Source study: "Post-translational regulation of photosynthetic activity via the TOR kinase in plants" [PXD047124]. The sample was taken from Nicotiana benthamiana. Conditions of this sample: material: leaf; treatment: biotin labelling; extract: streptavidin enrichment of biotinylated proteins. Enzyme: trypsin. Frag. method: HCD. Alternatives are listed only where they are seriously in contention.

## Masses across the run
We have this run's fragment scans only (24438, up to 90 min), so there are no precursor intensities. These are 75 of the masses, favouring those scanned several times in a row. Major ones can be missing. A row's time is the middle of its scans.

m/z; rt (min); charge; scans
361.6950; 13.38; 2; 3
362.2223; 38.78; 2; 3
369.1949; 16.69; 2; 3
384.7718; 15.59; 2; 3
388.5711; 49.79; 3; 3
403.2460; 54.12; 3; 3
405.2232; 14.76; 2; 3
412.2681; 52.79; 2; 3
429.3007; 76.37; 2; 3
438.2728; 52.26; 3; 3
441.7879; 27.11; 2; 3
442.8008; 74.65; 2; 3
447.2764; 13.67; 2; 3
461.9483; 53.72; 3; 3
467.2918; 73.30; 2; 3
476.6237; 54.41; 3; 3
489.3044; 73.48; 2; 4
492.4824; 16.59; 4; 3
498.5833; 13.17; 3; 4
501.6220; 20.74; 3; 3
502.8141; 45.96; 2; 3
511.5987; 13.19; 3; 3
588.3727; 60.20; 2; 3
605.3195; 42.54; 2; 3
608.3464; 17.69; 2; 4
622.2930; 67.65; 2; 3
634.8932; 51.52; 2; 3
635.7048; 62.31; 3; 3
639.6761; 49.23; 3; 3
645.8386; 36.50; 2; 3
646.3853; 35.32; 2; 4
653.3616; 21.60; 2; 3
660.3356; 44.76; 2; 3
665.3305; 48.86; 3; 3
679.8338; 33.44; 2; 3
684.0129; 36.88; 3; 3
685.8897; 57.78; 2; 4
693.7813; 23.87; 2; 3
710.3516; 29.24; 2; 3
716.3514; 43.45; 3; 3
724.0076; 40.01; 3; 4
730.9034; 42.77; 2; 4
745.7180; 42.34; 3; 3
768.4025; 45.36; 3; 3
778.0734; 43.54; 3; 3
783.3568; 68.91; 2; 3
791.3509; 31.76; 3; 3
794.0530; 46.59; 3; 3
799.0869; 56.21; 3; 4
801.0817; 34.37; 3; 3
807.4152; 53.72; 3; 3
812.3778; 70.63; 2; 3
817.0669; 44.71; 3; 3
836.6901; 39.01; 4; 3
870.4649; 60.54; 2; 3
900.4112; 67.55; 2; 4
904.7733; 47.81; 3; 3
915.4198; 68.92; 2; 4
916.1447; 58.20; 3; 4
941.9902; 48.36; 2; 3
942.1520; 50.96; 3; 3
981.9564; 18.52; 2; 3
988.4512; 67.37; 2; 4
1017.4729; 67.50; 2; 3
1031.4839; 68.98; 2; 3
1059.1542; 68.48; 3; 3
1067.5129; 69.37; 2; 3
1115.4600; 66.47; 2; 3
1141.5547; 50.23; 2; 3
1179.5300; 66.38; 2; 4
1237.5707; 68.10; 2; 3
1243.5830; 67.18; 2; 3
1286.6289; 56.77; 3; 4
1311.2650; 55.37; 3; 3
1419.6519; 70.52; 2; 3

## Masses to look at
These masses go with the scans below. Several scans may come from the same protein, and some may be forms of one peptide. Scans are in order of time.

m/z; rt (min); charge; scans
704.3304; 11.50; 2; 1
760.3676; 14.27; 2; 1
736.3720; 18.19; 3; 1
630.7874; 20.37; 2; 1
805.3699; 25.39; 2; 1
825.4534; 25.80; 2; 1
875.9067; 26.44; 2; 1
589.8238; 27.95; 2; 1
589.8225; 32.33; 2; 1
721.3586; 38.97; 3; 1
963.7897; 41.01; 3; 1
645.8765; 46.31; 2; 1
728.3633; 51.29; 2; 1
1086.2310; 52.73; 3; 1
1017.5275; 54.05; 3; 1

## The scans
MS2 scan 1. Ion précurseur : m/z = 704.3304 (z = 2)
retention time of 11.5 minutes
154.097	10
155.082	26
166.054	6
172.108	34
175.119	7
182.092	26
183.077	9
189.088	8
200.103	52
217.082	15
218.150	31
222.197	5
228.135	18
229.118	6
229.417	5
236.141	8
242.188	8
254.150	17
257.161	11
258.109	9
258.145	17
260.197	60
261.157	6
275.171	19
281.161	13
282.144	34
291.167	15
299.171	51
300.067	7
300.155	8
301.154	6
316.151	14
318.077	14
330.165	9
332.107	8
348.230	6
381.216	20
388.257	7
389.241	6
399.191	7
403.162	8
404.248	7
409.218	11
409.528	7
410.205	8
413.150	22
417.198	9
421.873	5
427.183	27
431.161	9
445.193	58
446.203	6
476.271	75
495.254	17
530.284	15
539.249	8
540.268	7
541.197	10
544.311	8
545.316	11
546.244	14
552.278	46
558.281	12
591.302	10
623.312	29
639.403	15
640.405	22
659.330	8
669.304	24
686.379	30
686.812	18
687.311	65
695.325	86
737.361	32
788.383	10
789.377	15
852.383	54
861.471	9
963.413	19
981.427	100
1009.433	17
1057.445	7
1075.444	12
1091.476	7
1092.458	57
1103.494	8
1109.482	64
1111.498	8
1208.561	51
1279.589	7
Proposed sequence: QAVQEDNAGNYAK
P(correct): 0.99
Lower-ranked matches: none
Protein: Vacuolar protein sorting-associated protein 4B-like (LOC104211452, A0A1U7V954, Nicotiana sylvestris)
Ions assigned:
mz,ion
172.108,a2
182.092,b2-18
183.077,b2-17
200.103,b2
218.150,y2
228.135,internal VQ
258.109,internal QE
281.161,b3-18
282.144,b3-17
299.171,b3
381.216,y3
409.218,b4-18
410.205,b4-17
495.254,y4
539.249,b5-17
546.244,y10-18^2
552.278,y5
623.312,y6
695.325,precursor-18^2
737.361,y7
852.383,y8
963.413,y9-18
981.427,y9
1009.433,b10-18
1091.476,y10-18
1092.458,y10-17
1109.482,y10
1208.561,y11
1279.589,y12

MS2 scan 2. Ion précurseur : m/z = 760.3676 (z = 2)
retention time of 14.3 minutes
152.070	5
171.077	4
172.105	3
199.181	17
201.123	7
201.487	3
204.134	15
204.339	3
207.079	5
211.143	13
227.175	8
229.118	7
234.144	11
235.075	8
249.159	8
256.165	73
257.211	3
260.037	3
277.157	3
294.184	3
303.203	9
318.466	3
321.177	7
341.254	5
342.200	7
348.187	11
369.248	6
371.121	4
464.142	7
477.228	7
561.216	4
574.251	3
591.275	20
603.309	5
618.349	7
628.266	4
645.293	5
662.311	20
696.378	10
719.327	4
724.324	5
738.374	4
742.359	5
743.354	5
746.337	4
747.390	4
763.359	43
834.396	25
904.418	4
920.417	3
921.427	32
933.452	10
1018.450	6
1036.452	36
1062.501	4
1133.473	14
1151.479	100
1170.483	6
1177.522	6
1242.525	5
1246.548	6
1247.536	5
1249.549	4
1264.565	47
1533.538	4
Proposed sequence: AAIIDDSATANENSK
P(correct): 0.99
Lower-ranked matches: none
Protein: Protein NRT1/ PTR FAMILY 6.4-like (LOC104228523, A0A1U7WH75, Nicotiana sylvestris)
Ions assigned:
mz,ion
199.181,internal II-28
201.123,internal ID-28
227.175,internal II
229.118,internal ID
234.144,y2
256.165,b3
341.254,a4
342.200,internal IID
348.187,y3
369.248,b4
477.228,y4
574.251,y5-17
591.275,y5
662.311,y6
746.337,y7-17
763.359,y7
834.396,y8
921.427,y9
1018.450,y10-18
1036.452,y10
1133.473,y11-18
1151.479,y11
1246.548,y12-18
1247.536,y12-17
1264.565,y12

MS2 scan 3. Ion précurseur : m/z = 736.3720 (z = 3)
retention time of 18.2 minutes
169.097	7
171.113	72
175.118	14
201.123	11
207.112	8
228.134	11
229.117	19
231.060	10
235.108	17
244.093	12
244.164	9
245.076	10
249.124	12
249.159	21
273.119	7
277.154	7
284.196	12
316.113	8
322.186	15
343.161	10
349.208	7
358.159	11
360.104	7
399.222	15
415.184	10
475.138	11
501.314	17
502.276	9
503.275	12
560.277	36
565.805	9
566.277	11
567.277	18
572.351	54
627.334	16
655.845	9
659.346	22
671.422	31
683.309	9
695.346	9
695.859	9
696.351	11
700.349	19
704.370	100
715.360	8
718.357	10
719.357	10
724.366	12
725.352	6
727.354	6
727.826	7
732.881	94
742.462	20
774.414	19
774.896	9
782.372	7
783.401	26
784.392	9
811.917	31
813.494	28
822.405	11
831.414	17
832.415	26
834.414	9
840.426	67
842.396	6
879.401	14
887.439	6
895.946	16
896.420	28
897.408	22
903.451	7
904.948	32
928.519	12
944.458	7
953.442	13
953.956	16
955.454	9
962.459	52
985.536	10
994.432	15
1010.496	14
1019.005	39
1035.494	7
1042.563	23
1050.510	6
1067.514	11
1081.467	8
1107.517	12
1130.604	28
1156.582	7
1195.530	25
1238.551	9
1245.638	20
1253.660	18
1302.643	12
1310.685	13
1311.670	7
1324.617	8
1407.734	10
Proposed sequence: AVLDEGGTGPGPNGGDAAVATRPK
P(correct): 0.99
Lower-ranked matches: none
Protein: Vacuolar protein sorting-associated protein 4B-like (LOC104211452, A0A1U7V954, Nicotiana sylvestris)
Ions assigned:
mz,ion
171.113,b2
201.123,internal LD-28
229.117,internal LD
244.093,internal EGG
244.164,y2
245.076,internal DE
273.119,internal GGTG
284.196,b3
358.159,internal LDE
399.222,b4
415.184,internal LDEG
501.314,y4
567.277,b6-18
572.351,y5
627.334,y13^2
655.845,y14^2
671.422,y6
695.859,y15-17^2
704.370,y15^2
724.366,y16-17^2
725.352,b8-18
732.881,y16^2
742.462,y7
774.896,y17-17^2
782.372,b9-18
783.401,y17^2
811.917,y18^2
813.494,y8
831.414,y19-18^2
840.426,y19^2
895.946,y20-18^2
904.948,y20^2
928.519,y9
953.956,y21-17^2
962.459,y21^2
985.536,y10
1010.496,y22-17^2
1019.005,y22^2
1042.563,y11
1253.660,y13
1310.685,y14
1407.734,y15

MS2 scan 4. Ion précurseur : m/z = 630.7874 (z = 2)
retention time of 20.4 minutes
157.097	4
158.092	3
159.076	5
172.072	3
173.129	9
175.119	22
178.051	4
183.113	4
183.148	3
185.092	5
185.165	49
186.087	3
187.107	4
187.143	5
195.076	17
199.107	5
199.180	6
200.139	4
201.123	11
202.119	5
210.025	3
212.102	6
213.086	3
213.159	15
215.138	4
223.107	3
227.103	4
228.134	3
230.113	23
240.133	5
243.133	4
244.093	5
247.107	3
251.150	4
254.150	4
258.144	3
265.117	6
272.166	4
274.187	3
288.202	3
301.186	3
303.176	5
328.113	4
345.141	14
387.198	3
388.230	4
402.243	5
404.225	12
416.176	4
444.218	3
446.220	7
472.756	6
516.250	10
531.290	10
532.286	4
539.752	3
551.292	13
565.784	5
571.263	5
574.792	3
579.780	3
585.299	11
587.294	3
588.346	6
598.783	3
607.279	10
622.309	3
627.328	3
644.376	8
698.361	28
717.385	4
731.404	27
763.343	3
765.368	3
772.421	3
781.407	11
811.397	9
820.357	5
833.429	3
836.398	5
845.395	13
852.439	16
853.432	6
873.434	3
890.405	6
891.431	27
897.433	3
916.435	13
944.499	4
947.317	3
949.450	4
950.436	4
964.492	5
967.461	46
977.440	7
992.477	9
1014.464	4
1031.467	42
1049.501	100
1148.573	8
Proposed sequence: TQDAM(ox)FFTQR
P(correct): 0.99
Lower-ranked matches: none
Protein: Vacuolar protein sorting-associated protein 4B-like (LOC104211452, A0A1U7V954, Nicotiana sylvestris)
Ions assigned:
mz,ion
158.092,y1-17
175.119,y1
202.119,a2
212.102,b2-18
213.086,b2-17
230.113,b2
303.176,y2
328.113,b3-17
345.141,b3
387.198,y3-17
404.225,y3
416.176,b4
551.292,y4
571.263,y9-18^2
698.361,y5
845.395,y6
852.439,y7-64
916.435,y7
967.461,y8-64
1031.467,y8

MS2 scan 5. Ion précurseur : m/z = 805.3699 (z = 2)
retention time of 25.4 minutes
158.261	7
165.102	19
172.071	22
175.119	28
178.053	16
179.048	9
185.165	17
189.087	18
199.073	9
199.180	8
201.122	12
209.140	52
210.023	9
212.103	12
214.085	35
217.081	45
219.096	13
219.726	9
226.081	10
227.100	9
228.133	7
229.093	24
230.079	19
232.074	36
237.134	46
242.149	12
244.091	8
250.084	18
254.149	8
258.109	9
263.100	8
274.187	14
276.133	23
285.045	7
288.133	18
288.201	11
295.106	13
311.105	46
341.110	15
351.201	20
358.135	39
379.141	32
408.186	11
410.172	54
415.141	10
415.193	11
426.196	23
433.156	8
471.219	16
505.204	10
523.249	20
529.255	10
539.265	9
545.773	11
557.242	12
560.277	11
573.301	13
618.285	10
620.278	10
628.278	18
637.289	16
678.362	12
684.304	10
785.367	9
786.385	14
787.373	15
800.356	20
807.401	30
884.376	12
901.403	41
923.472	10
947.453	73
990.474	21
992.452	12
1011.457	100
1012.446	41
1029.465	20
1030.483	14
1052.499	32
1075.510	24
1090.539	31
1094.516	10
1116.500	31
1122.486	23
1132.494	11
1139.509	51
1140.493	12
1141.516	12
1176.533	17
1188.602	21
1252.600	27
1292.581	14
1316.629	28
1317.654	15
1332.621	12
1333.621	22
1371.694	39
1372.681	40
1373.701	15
Proposed sequence: NGGELQGM(ox)ENEFLR
P(correct): 0.99
Lower-ranked matches: none
Protein: Transcription factor bHLH130-like (LOC104210441, A0A1U7UNB4, Nicotiana sylvestris)
Ions assigned:
mz,ion
172.071,b2
175.119,y1
226.081,internal GGE-18
229.093,b3
244.091,internal GGE
288.201,y2
341.110,b4-17
358.135,b4
471.219,b5
618.285,y10-17^2
678.362,y5
807.401,y6
947.453,y8-64
1011.457,y8
1075.510,y9-64
1122.486,y9-17
1139.509,y9
1188.602,y10-64
1252.600,y10
Another precursor seems to contribute: TDTDFQTYNGDGFK/2 at m/z 804.84, with b2 217.081, y3 351.201, b4 433.156, y5 523.249, y6 637.289, y7 800.356, y8 901.403, y9 1029.465, y10 1176.533

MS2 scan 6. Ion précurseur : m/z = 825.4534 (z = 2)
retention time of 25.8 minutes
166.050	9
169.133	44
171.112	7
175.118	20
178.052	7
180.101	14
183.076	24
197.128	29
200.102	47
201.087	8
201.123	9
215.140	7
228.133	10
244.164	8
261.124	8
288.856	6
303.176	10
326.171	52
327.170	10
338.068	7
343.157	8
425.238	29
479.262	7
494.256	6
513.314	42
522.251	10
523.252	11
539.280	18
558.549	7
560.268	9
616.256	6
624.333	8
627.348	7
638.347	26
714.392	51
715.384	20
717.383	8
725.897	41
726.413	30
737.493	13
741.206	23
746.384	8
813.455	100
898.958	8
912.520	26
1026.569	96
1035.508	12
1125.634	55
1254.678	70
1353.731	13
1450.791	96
Proposed sequence: AQPVEVNVVSNPIQR
P(correct): 0.99
Lower-ranked matches: none
Protein: Actin-related protein 3 (LOC104229880, A0A1U7WUD0, Nicotiana sylvestris)
Ions assigned:
mz,ion
169.133,internal PV-28
175.118,y1
183.076,b2-17
197.128,internal PV
200.102,b2
303.176,y2
326.171,internal PVE
343.157,internal EVN
425.238,internal PVEV
513.314,y4
539.280,internal PVEVN
624.333,b6
627.348,y5
638.347,internal PVEVNV
714.392,y6
717.383,y13-17^2
725.897,y13^2
813.455,y7
912.520,y8
1026.569,y9
1125.634,y10
1254.678,y11
1353.731,y12
1450.791,y13

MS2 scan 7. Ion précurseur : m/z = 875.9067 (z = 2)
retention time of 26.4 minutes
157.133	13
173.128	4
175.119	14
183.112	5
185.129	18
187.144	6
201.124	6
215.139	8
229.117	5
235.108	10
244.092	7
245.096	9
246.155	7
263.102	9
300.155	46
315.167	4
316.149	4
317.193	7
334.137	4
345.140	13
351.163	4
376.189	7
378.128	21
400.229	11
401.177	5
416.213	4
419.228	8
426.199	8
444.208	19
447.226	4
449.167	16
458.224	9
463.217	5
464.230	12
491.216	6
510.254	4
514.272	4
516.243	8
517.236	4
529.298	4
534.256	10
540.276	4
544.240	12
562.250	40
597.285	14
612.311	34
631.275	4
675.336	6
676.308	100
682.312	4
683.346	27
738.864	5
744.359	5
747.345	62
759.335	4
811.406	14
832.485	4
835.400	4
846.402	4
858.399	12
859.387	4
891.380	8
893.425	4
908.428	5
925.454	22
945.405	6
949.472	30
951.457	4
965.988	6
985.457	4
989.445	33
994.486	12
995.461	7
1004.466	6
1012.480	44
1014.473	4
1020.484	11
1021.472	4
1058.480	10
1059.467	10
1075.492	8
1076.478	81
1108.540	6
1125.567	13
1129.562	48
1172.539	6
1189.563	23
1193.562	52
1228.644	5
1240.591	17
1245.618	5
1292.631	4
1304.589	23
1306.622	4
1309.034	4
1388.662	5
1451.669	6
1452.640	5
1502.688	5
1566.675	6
Proposed sequence: IADFDLSNQAPDM(ox)AAR
P(correct): 0.99
Lower-ranked matches: none
Protein: non-specific serine/threonine protein kinase (LOC104241458, A0A1U7XUT5, Nicotiana sylvestris)
Ions assigned:
mz,ion
157.133,a2
173.128,internal LS-28
175.119,y1
183.112,internal LS-18
185.129,b2
201.124,internal LS
229.117,internal DL
235.108,internal DF-28
246.155,y2
263.102,internal DF
300.155,b3
315.167,internal LSN
316.149,internal DLS
317.193,y3
334.137,internal ADF
376.189,internal FDL
378.128,internal DFD
400.229,y4-64
401.177,internal SNQA
419.228,a4
447.226,b4
449.167,internal ADFD
463.217,internal FDLS
464.230,y4
491.216,internal DFDL
534.256,a5
544.240,b5-18
562.250,b5
612.311,y6-64
675.336,b6
676.308,y6
683.346,y7-64
744.359,b7-18
747.345,y7
811.406,y8-64
858.399,b8-18
859.387,b8-17
925.454,y9-64
989.445,y9
1004.466,b9
1012.480,y10-64
1058.480,b10-17
1076.478,y10
1125.567,y11-64
1189.563,y11
1240.591,y12-64
1304.589,y12
1451.669,y13
1502.688,y14-64
1566.675,y14

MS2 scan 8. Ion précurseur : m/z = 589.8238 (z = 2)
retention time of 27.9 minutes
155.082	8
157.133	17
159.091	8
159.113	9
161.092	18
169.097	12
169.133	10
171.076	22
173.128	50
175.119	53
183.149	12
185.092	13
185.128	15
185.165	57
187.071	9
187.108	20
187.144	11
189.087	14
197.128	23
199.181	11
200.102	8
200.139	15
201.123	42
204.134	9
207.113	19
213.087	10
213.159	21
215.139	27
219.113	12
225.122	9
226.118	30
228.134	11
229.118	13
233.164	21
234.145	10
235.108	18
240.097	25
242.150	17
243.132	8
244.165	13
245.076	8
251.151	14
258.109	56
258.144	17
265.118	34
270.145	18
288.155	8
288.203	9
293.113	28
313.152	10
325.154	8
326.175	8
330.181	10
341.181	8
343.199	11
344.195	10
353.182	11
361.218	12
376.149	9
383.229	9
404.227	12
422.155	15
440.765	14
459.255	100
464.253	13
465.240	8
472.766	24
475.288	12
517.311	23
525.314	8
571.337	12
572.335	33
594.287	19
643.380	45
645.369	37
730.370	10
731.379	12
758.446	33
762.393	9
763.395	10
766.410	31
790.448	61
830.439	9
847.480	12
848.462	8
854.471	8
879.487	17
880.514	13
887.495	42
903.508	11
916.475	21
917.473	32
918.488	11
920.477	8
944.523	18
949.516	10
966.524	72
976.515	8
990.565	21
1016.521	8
Proposed sequence: STSLFALPQSK
P(correct): 0.90
Lower-ranked matches: none
Protein: non-specific serine/threonine protein kinase (Q84ZT8, Nicotiana tabacum)
Ions assigned:
mz,ion
161.092,a2
171.076,b2-18
189.087,b2
234.145,y2
258.109,b3-18
313.152,internal PQS
344.195,y3-18
459.255,y4
572.335,y5
643.380,y6
790.448,y7
990.565,y9

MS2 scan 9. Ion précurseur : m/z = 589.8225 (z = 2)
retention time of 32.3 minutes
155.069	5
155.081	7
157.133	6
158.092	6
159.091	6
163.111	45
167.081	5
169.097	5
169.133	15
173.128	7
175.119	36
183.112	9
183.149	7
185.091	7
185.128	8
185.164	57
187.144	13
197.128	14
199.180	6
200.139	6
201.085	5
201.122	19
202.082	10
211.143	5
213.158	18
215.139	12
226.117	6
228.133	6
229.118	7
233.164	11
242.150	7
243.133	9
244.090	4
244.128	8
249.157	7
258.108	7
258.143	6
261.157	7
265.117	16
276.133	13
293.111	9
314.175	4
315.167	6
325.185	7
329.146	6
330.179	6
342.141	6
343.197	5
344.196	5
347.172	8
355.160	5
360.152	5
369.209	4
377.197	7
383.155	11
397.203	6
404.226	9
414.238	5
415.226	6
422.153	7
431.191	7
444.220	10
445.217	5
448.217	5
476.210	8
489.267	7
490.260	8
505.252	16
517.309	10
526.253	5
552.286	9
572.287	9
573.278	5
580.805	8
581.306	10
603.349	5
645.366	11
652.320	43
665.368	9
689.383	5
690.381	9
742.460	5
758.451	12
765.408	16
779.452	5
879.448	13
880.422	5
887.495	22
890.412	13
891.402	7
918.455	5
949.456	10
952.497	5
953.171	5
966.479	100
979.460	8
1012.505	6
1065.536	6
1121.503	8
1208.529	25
Proposed sequence: LVSNLFQMAR
P(correct): 0.99
Lower-ranked matches: none
Protein: Vacuolar protein sorting-associated protein 4B-like (LOC104211452, A0A1U7V954, Nicotiana sylvestris)
Ions assigned:
mz,ion
158.092,y1-17
175.119,y1
185.164,a2
213.158,b2
315.167,internal SNL
377.197,y3
397.203,b4-17
414.238,b4
505.252,y4
580.805,precursor-18^2
581.306,precursor-17^2
652.320,y5
765.408,y6
879.448,y7
949.456,y8-17
966.479,y8
1065.536,y9

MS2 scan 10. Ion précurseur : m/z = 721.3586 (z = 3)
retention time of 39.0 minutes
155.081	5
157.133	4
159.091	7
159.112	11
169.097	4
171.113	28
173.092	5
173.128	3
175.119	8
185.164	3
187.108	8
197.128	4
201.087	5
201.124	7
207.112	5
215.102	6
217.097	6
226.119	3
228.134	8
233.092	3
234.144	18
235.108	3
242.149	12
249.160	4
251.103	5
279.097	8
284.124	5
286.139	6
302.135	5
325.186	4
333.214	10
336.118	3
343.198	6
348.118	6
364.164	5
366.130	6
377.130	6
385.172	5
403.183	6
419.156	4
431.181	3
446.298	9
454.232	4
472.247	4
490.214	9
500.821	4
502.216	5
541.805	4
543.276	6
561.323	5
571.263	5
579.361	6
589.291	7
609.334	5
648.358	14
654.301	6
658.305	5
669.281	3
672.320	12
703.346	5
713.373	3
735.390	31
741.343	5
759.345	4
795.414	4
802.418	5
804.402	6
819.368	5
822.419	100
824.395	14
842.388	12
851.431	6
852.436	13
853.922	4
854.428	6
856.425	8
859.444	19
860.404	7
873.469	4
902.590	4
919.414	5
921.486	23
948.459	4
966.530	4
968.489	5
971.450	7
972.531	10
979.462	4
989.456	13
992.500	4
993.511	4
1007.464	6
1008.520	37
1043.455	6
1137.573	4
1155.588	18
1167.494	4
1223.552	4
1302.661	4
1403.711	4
Proposed sequence: AVATEAESTFFSVSSSDLVSK
P(correct): 0.99
Lower-ranked matches: none
Protein: Vacuolar protein sorting-associated protein 4B-like (LOC104211452, A0A1U7V954, Nicotiana sylvestris)
Ions assigned:
mz,ion
155.081,internal AT-18
159.112,internal SV-28
169.097,internal SV-18
171.113,b2
173.092,internal AT
187.108,internal SV
201.087,internal EA
207.112,internal FS-28
217.097,internal FS-18
234.144,y2
235.108,internal FS
242.149,b3
284.124,internal ATE-18
302.135,internal ATE
325.186,b4-18
333.214,y3
343.198,b4
377.130,internal SSSD
403.183,internal SSDL
431.181,internal TEAE
446.298,y4
454.232,b5-18
472.247,b5
543.276,b6
561.323,y5
648.358,y6
654.301,b7-18
672.320,b7
735.390,y7
741.343,b8-18
759.345,b8
804.402,y8-18
822.419,y8
842.388,b9-18
860.404,b9
921.486,y9
989.456,b10-18
1007.464,b10
1008.520,y10
1137.573,y11-18
1155.588,y11
1223.552,b12-18
1302.661,y12
1403.711,y13

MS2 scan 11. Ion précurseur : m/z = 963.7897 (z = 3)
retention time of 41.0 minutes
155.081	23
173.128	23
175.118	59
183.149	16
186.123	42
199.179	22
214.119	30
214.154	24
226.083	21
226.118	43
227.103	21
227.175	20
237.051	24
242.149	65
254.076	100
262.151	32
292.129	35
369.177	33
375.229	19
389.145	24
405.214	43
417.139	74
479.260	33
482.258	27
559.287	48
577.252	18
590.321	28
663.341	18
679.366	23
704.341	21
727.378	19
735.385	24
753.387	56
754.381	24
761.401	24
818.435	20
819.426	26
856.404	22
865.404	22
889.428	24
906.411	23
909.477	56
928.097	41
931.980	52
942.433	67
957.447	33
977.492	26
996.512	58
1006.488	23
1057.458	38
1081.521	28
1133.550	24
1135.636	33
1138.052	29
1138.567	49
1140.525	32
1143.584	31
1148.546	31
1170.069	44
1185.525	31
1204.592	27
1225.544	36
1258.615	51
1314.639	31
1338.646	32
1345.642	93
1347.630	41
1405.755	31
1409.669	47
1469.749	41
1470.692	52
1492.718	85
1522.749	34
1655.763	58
Proposed sequence: not identified

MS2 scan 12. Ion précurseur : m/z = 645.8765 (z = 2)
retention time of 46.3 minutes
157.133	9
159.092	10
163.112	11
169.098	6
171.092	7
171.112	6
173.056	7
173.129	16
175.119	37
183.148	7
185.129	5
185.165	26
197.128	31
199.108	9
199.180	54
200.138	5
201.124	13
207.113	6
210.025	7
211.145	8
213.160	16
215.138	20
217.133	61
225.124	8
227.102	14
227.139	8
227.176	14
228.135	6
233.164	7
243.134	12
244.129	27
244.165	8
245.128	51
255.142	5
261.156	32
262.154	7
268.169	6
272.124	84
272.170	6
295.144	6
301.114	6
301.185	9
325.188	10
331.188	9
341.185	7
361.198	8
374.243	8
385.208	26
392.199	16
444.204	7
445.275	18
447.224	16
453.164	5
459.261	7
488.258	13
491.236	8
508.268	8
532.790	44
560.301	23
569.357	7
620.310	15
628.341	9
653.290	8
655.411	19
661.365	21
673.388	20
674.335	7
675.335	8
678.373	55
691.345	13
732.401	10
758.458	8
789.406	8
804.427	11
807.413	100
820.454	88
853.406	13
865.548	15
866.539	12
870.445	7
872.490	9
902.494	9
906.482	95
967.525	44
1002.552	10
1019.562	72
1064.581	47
Proposed sequence: LIPFFLDAINK
P(correct): 0.99
Lower-ranked matches: none
Protein: CYP72A56 (LOC107764227, A1XEL9, Nicotiana tabacum)
Ions assigned:
mz,ion
199.180,a2
227.176,b2
244.129,y2-17
261.156,y2
374.243,y3
392.199,internal PFF
445.275,y4
447.224,internal FLDA
532.790,y9^2
560.301,y5
620.310,internal PFFLD
673.388,y6
691.345,internal PFFLDA
820.454,y7
967.525,y8
1064.581,y9

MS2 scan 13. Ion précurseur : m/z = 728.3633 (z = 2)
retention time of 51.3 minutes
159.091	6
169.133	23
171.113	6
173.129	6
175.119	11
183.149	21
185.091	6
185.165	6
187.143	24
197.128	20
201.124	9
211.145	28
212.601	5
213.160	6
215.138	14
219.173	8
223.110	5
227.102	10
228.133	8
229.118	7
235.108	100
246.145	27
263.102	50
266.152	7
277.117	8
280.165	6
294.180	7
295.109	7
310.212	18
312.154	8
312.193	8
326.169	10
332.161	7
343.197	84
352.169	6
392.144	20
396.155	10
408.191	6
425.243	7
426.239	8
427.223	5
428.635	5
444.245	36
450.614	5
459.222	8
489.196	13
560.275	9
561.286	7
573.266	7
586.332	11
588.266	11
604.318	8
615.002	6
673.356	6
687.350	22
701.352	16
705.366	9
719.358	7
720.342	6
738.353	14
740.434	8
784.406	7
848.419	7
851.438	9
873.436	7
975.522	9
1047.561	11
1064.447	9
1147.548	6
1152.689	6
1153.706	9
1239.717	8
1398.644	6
Proposed sequence: unknown

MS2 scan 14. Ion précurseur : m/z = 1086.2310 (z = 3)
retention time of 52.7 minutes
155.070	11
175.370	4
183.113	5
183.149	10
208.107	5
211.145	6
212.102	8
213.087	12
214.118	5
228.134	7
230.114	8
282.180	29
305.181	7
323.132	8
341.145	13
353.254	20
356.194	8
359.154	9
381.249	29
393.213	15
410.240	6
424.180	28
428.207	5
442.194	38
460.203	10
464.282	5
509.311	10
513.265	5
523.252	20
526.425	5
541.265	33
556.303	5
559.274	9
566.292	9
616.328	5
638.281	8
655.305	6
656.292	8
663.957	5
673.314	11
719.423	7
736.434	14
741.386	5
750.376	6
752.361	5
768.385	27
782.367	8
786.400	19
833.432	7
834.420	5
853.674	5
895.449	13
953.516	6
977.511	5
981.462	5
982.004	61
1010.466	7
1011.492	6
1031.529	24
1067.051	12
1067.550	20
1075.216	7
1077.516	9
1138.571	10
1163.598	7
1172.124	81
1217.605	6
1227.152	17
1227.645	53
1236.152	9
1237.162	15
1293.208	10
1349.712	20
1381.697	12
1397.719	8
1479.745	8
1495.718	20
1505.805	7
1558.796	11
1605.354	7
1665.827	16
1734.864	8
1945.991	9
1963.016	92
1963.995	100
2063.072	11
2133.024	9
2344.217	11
Proposed sequence: ETQTVNIQPIAVPSIAVDELKDITDNFGTK
P(correct): 0.90
Lower-ranked matches: none
Protein: non-specific serine/threonine protein kinase (LOC104241458, A0A1U7XUT5, Nicotiana sylvestris)
Ions assigned:
mz,ion
183.149,internal PI-28
211.145,internal PI
212.102,internal TQ-18
213.087,b2-18
214.118,internal VN
228.134,internal NI
230.114,internal TQ
282.180,internal PIA
305.181,y3
341.145,b3-18
356.194,internal NIQ
359.154,b3
381.249,internal PIAV
410.240,internal QPIA
442.194,b4-18
460.203,b4
541.265,b5-18
559.274,b5
566.292,y5
655.305,b6-18
656.292,b6-17
673.314,b6
768.385,b7-18
782.367,y7
786.400,b7
895.449,y8
982.004,y18^2
1010.466,y9
1031.529,y19^2
1067.051,y20^2
1067.550,y20^2+i
1138.571,y10
1163.598,y22-17^2
1172.124,y22^2
1227.152,y23-18^2
1227.645,y23-17^2
1236.152,y23^2
1349.712,y25^2
1495.718,y13
1665.827,y15
1945.991,y18-17
1963.016,y18
2344.217,b22-18

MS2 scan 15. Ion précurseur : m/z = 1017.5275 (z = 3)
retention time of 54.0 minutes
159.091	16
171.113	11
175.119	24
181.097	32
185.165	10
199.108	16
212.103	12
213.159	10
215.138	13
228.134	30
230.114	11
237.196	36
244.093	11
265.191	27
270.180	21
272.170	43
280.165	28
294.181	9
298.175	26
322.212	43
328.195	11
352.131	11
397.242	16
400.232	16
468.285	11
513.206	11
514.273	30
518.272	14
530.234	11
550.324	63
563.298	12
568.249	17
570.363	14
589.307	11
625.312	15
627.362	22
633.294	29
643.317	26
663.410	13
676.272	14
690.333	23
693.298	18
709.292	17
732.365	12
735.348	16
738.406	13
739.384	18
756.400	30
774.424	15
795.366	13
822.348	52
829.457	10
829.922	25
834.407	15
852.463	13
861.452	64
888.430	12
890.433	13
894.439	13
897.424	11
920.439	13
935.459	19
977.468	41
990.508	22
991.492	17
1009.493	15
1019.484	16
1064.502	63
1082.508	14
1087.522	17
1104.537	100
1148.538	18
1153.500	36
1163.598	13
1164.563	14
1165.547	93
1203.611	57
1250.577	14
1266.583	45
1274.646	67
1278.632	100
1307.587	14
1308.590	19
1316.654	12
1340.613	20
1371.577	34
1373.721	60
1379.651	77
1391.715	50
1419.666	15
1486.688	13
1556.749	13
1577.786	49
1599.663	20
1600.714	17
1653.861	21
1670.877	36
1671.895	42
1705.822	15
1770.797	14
Proposed sequence: M(ox)GFAGNVEPSFILPTVVAVNESFINQPR selected as M+1
P(correct): 0.90
Lower-ranked matches: none
Protein: Actin-related protein 3 (LOC104229880, A0A1U7WUD0, Nicotiana sylvestris)
Ions assigned:
mz,ion
175.119,y1
270.180,internal VVA
272.170,y2
280.165,internal PTV-18
298.175,internal PTV
352.131,b3
397.242,internal PTVV
400.232,y3
514.273,y4
530.234,b6-64
627.362,y5
676.272,b7-17
693.298,b7
774.424,y6
822.348,b8
861.452,y7
990.508,y8
1087.522,y9-17
1104.537,y9
1153.500,b11
1203.611,y10
1266.583,b12
1274.646,y11
1373.721,y12
1379.651,b13
1577.786,b15
1653.861,y15-17
1670.877,y15

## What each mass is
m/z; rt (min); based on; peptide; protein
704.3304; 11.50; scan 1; QAVQEDNAGNYAK; Vacuolar protein sorting-associated protein 4B-like (A0A1U7V954)
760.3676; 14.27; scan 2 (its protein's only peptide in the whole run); AAIIDDSATANENSK; Protein NRT1/ PTR FAMILY 6.4-like (A0A1U7WH75) (rests on one peptide)
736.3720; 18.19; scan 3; AVLDEGGTGPGPNGGDAAVATRPK; Vacuolar protein sorting-associated protein 4B-like (A0A1U7V954)
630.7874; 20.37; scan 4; TQDAM(ox)FFTQR; Vacuolar protein sorting-associated protein 4B-like (A0A1U7V954)
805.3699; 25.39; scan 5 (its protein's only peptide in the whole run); NGGELQGM(ox)ENEFLR; Transcription factor bHLH130-like (A0A1U7UNB4) (rests on one peptide)
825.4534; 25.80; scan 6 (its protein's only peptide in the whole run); AQPVEVNVVSNPIQR; Actin-related protein 3 (A0A1U7WUD0) (rests on one peptide)
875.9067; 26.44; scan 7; IADFDLSNQAPDM(ox)AAR; non-specific serine/threonine protein kinase (A0A1U7XUT5)
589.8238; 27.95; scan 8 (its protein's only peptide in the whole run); STSLFALPQSK; non-specific serine/threonine protein kinase (Q84ZT8) (rests on one peptide)
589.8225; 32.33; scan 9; LVSNLFQMAR; Vacuolar protein sorting-associated protein 4B-like (A0A1U7V954)
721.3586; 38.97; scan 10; AVATEAESTFFSVSSSDLVSK; Vacuolar protein sorting-associated protein 4B-like (A0A1U7V954)
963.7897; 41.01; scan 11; no label; -
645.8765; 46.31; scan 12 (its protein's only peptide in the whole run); LIPFFLDAINK; CYP72A56 (A1XEL9) (rests on one peptide)
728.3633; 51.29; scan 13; no label; -
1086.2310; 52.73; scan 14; ETQTVNIQPIAVPSIAVDELKDITDNFGTK; non-specific serine/threonine protein kinase (A0A1U7XUT5)
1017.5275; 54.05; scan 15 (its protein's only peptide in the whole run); M(ox)GFAGNVEPSFILPTVVAVNESFINQPR selected as M+1; Actin-related protein 3 (A0A1U7WUD0) (rests on one peptide)

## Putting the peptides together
- Scans 1, 3, 4, 9 and 10: 5 peptides of Vacuolar protein sorting-associated protein 4B-like (LOC104211452, A0A1U7V954, Nicotiana sylvestris). These scans cover residues 15-27, 71-94, 183-203, 211-220 and 353-362 of its 434 residues.
- Scans 6 and 15: 2 peptides of Actin-related protein 3 (LOC104229880, A0A1U7WUD0, Nicotiana sylvestris). These scans cover residues 21-48 and 370-384 of its 428 residues.
- Scans 7 and 14: 2 peptides of non-specific serine/threonine protein kinase (LOC104241458, A0A1U7XUT5, Nicotiana sylvestris). These scans cover residues 42-71 and 214-229 of its 360 residues.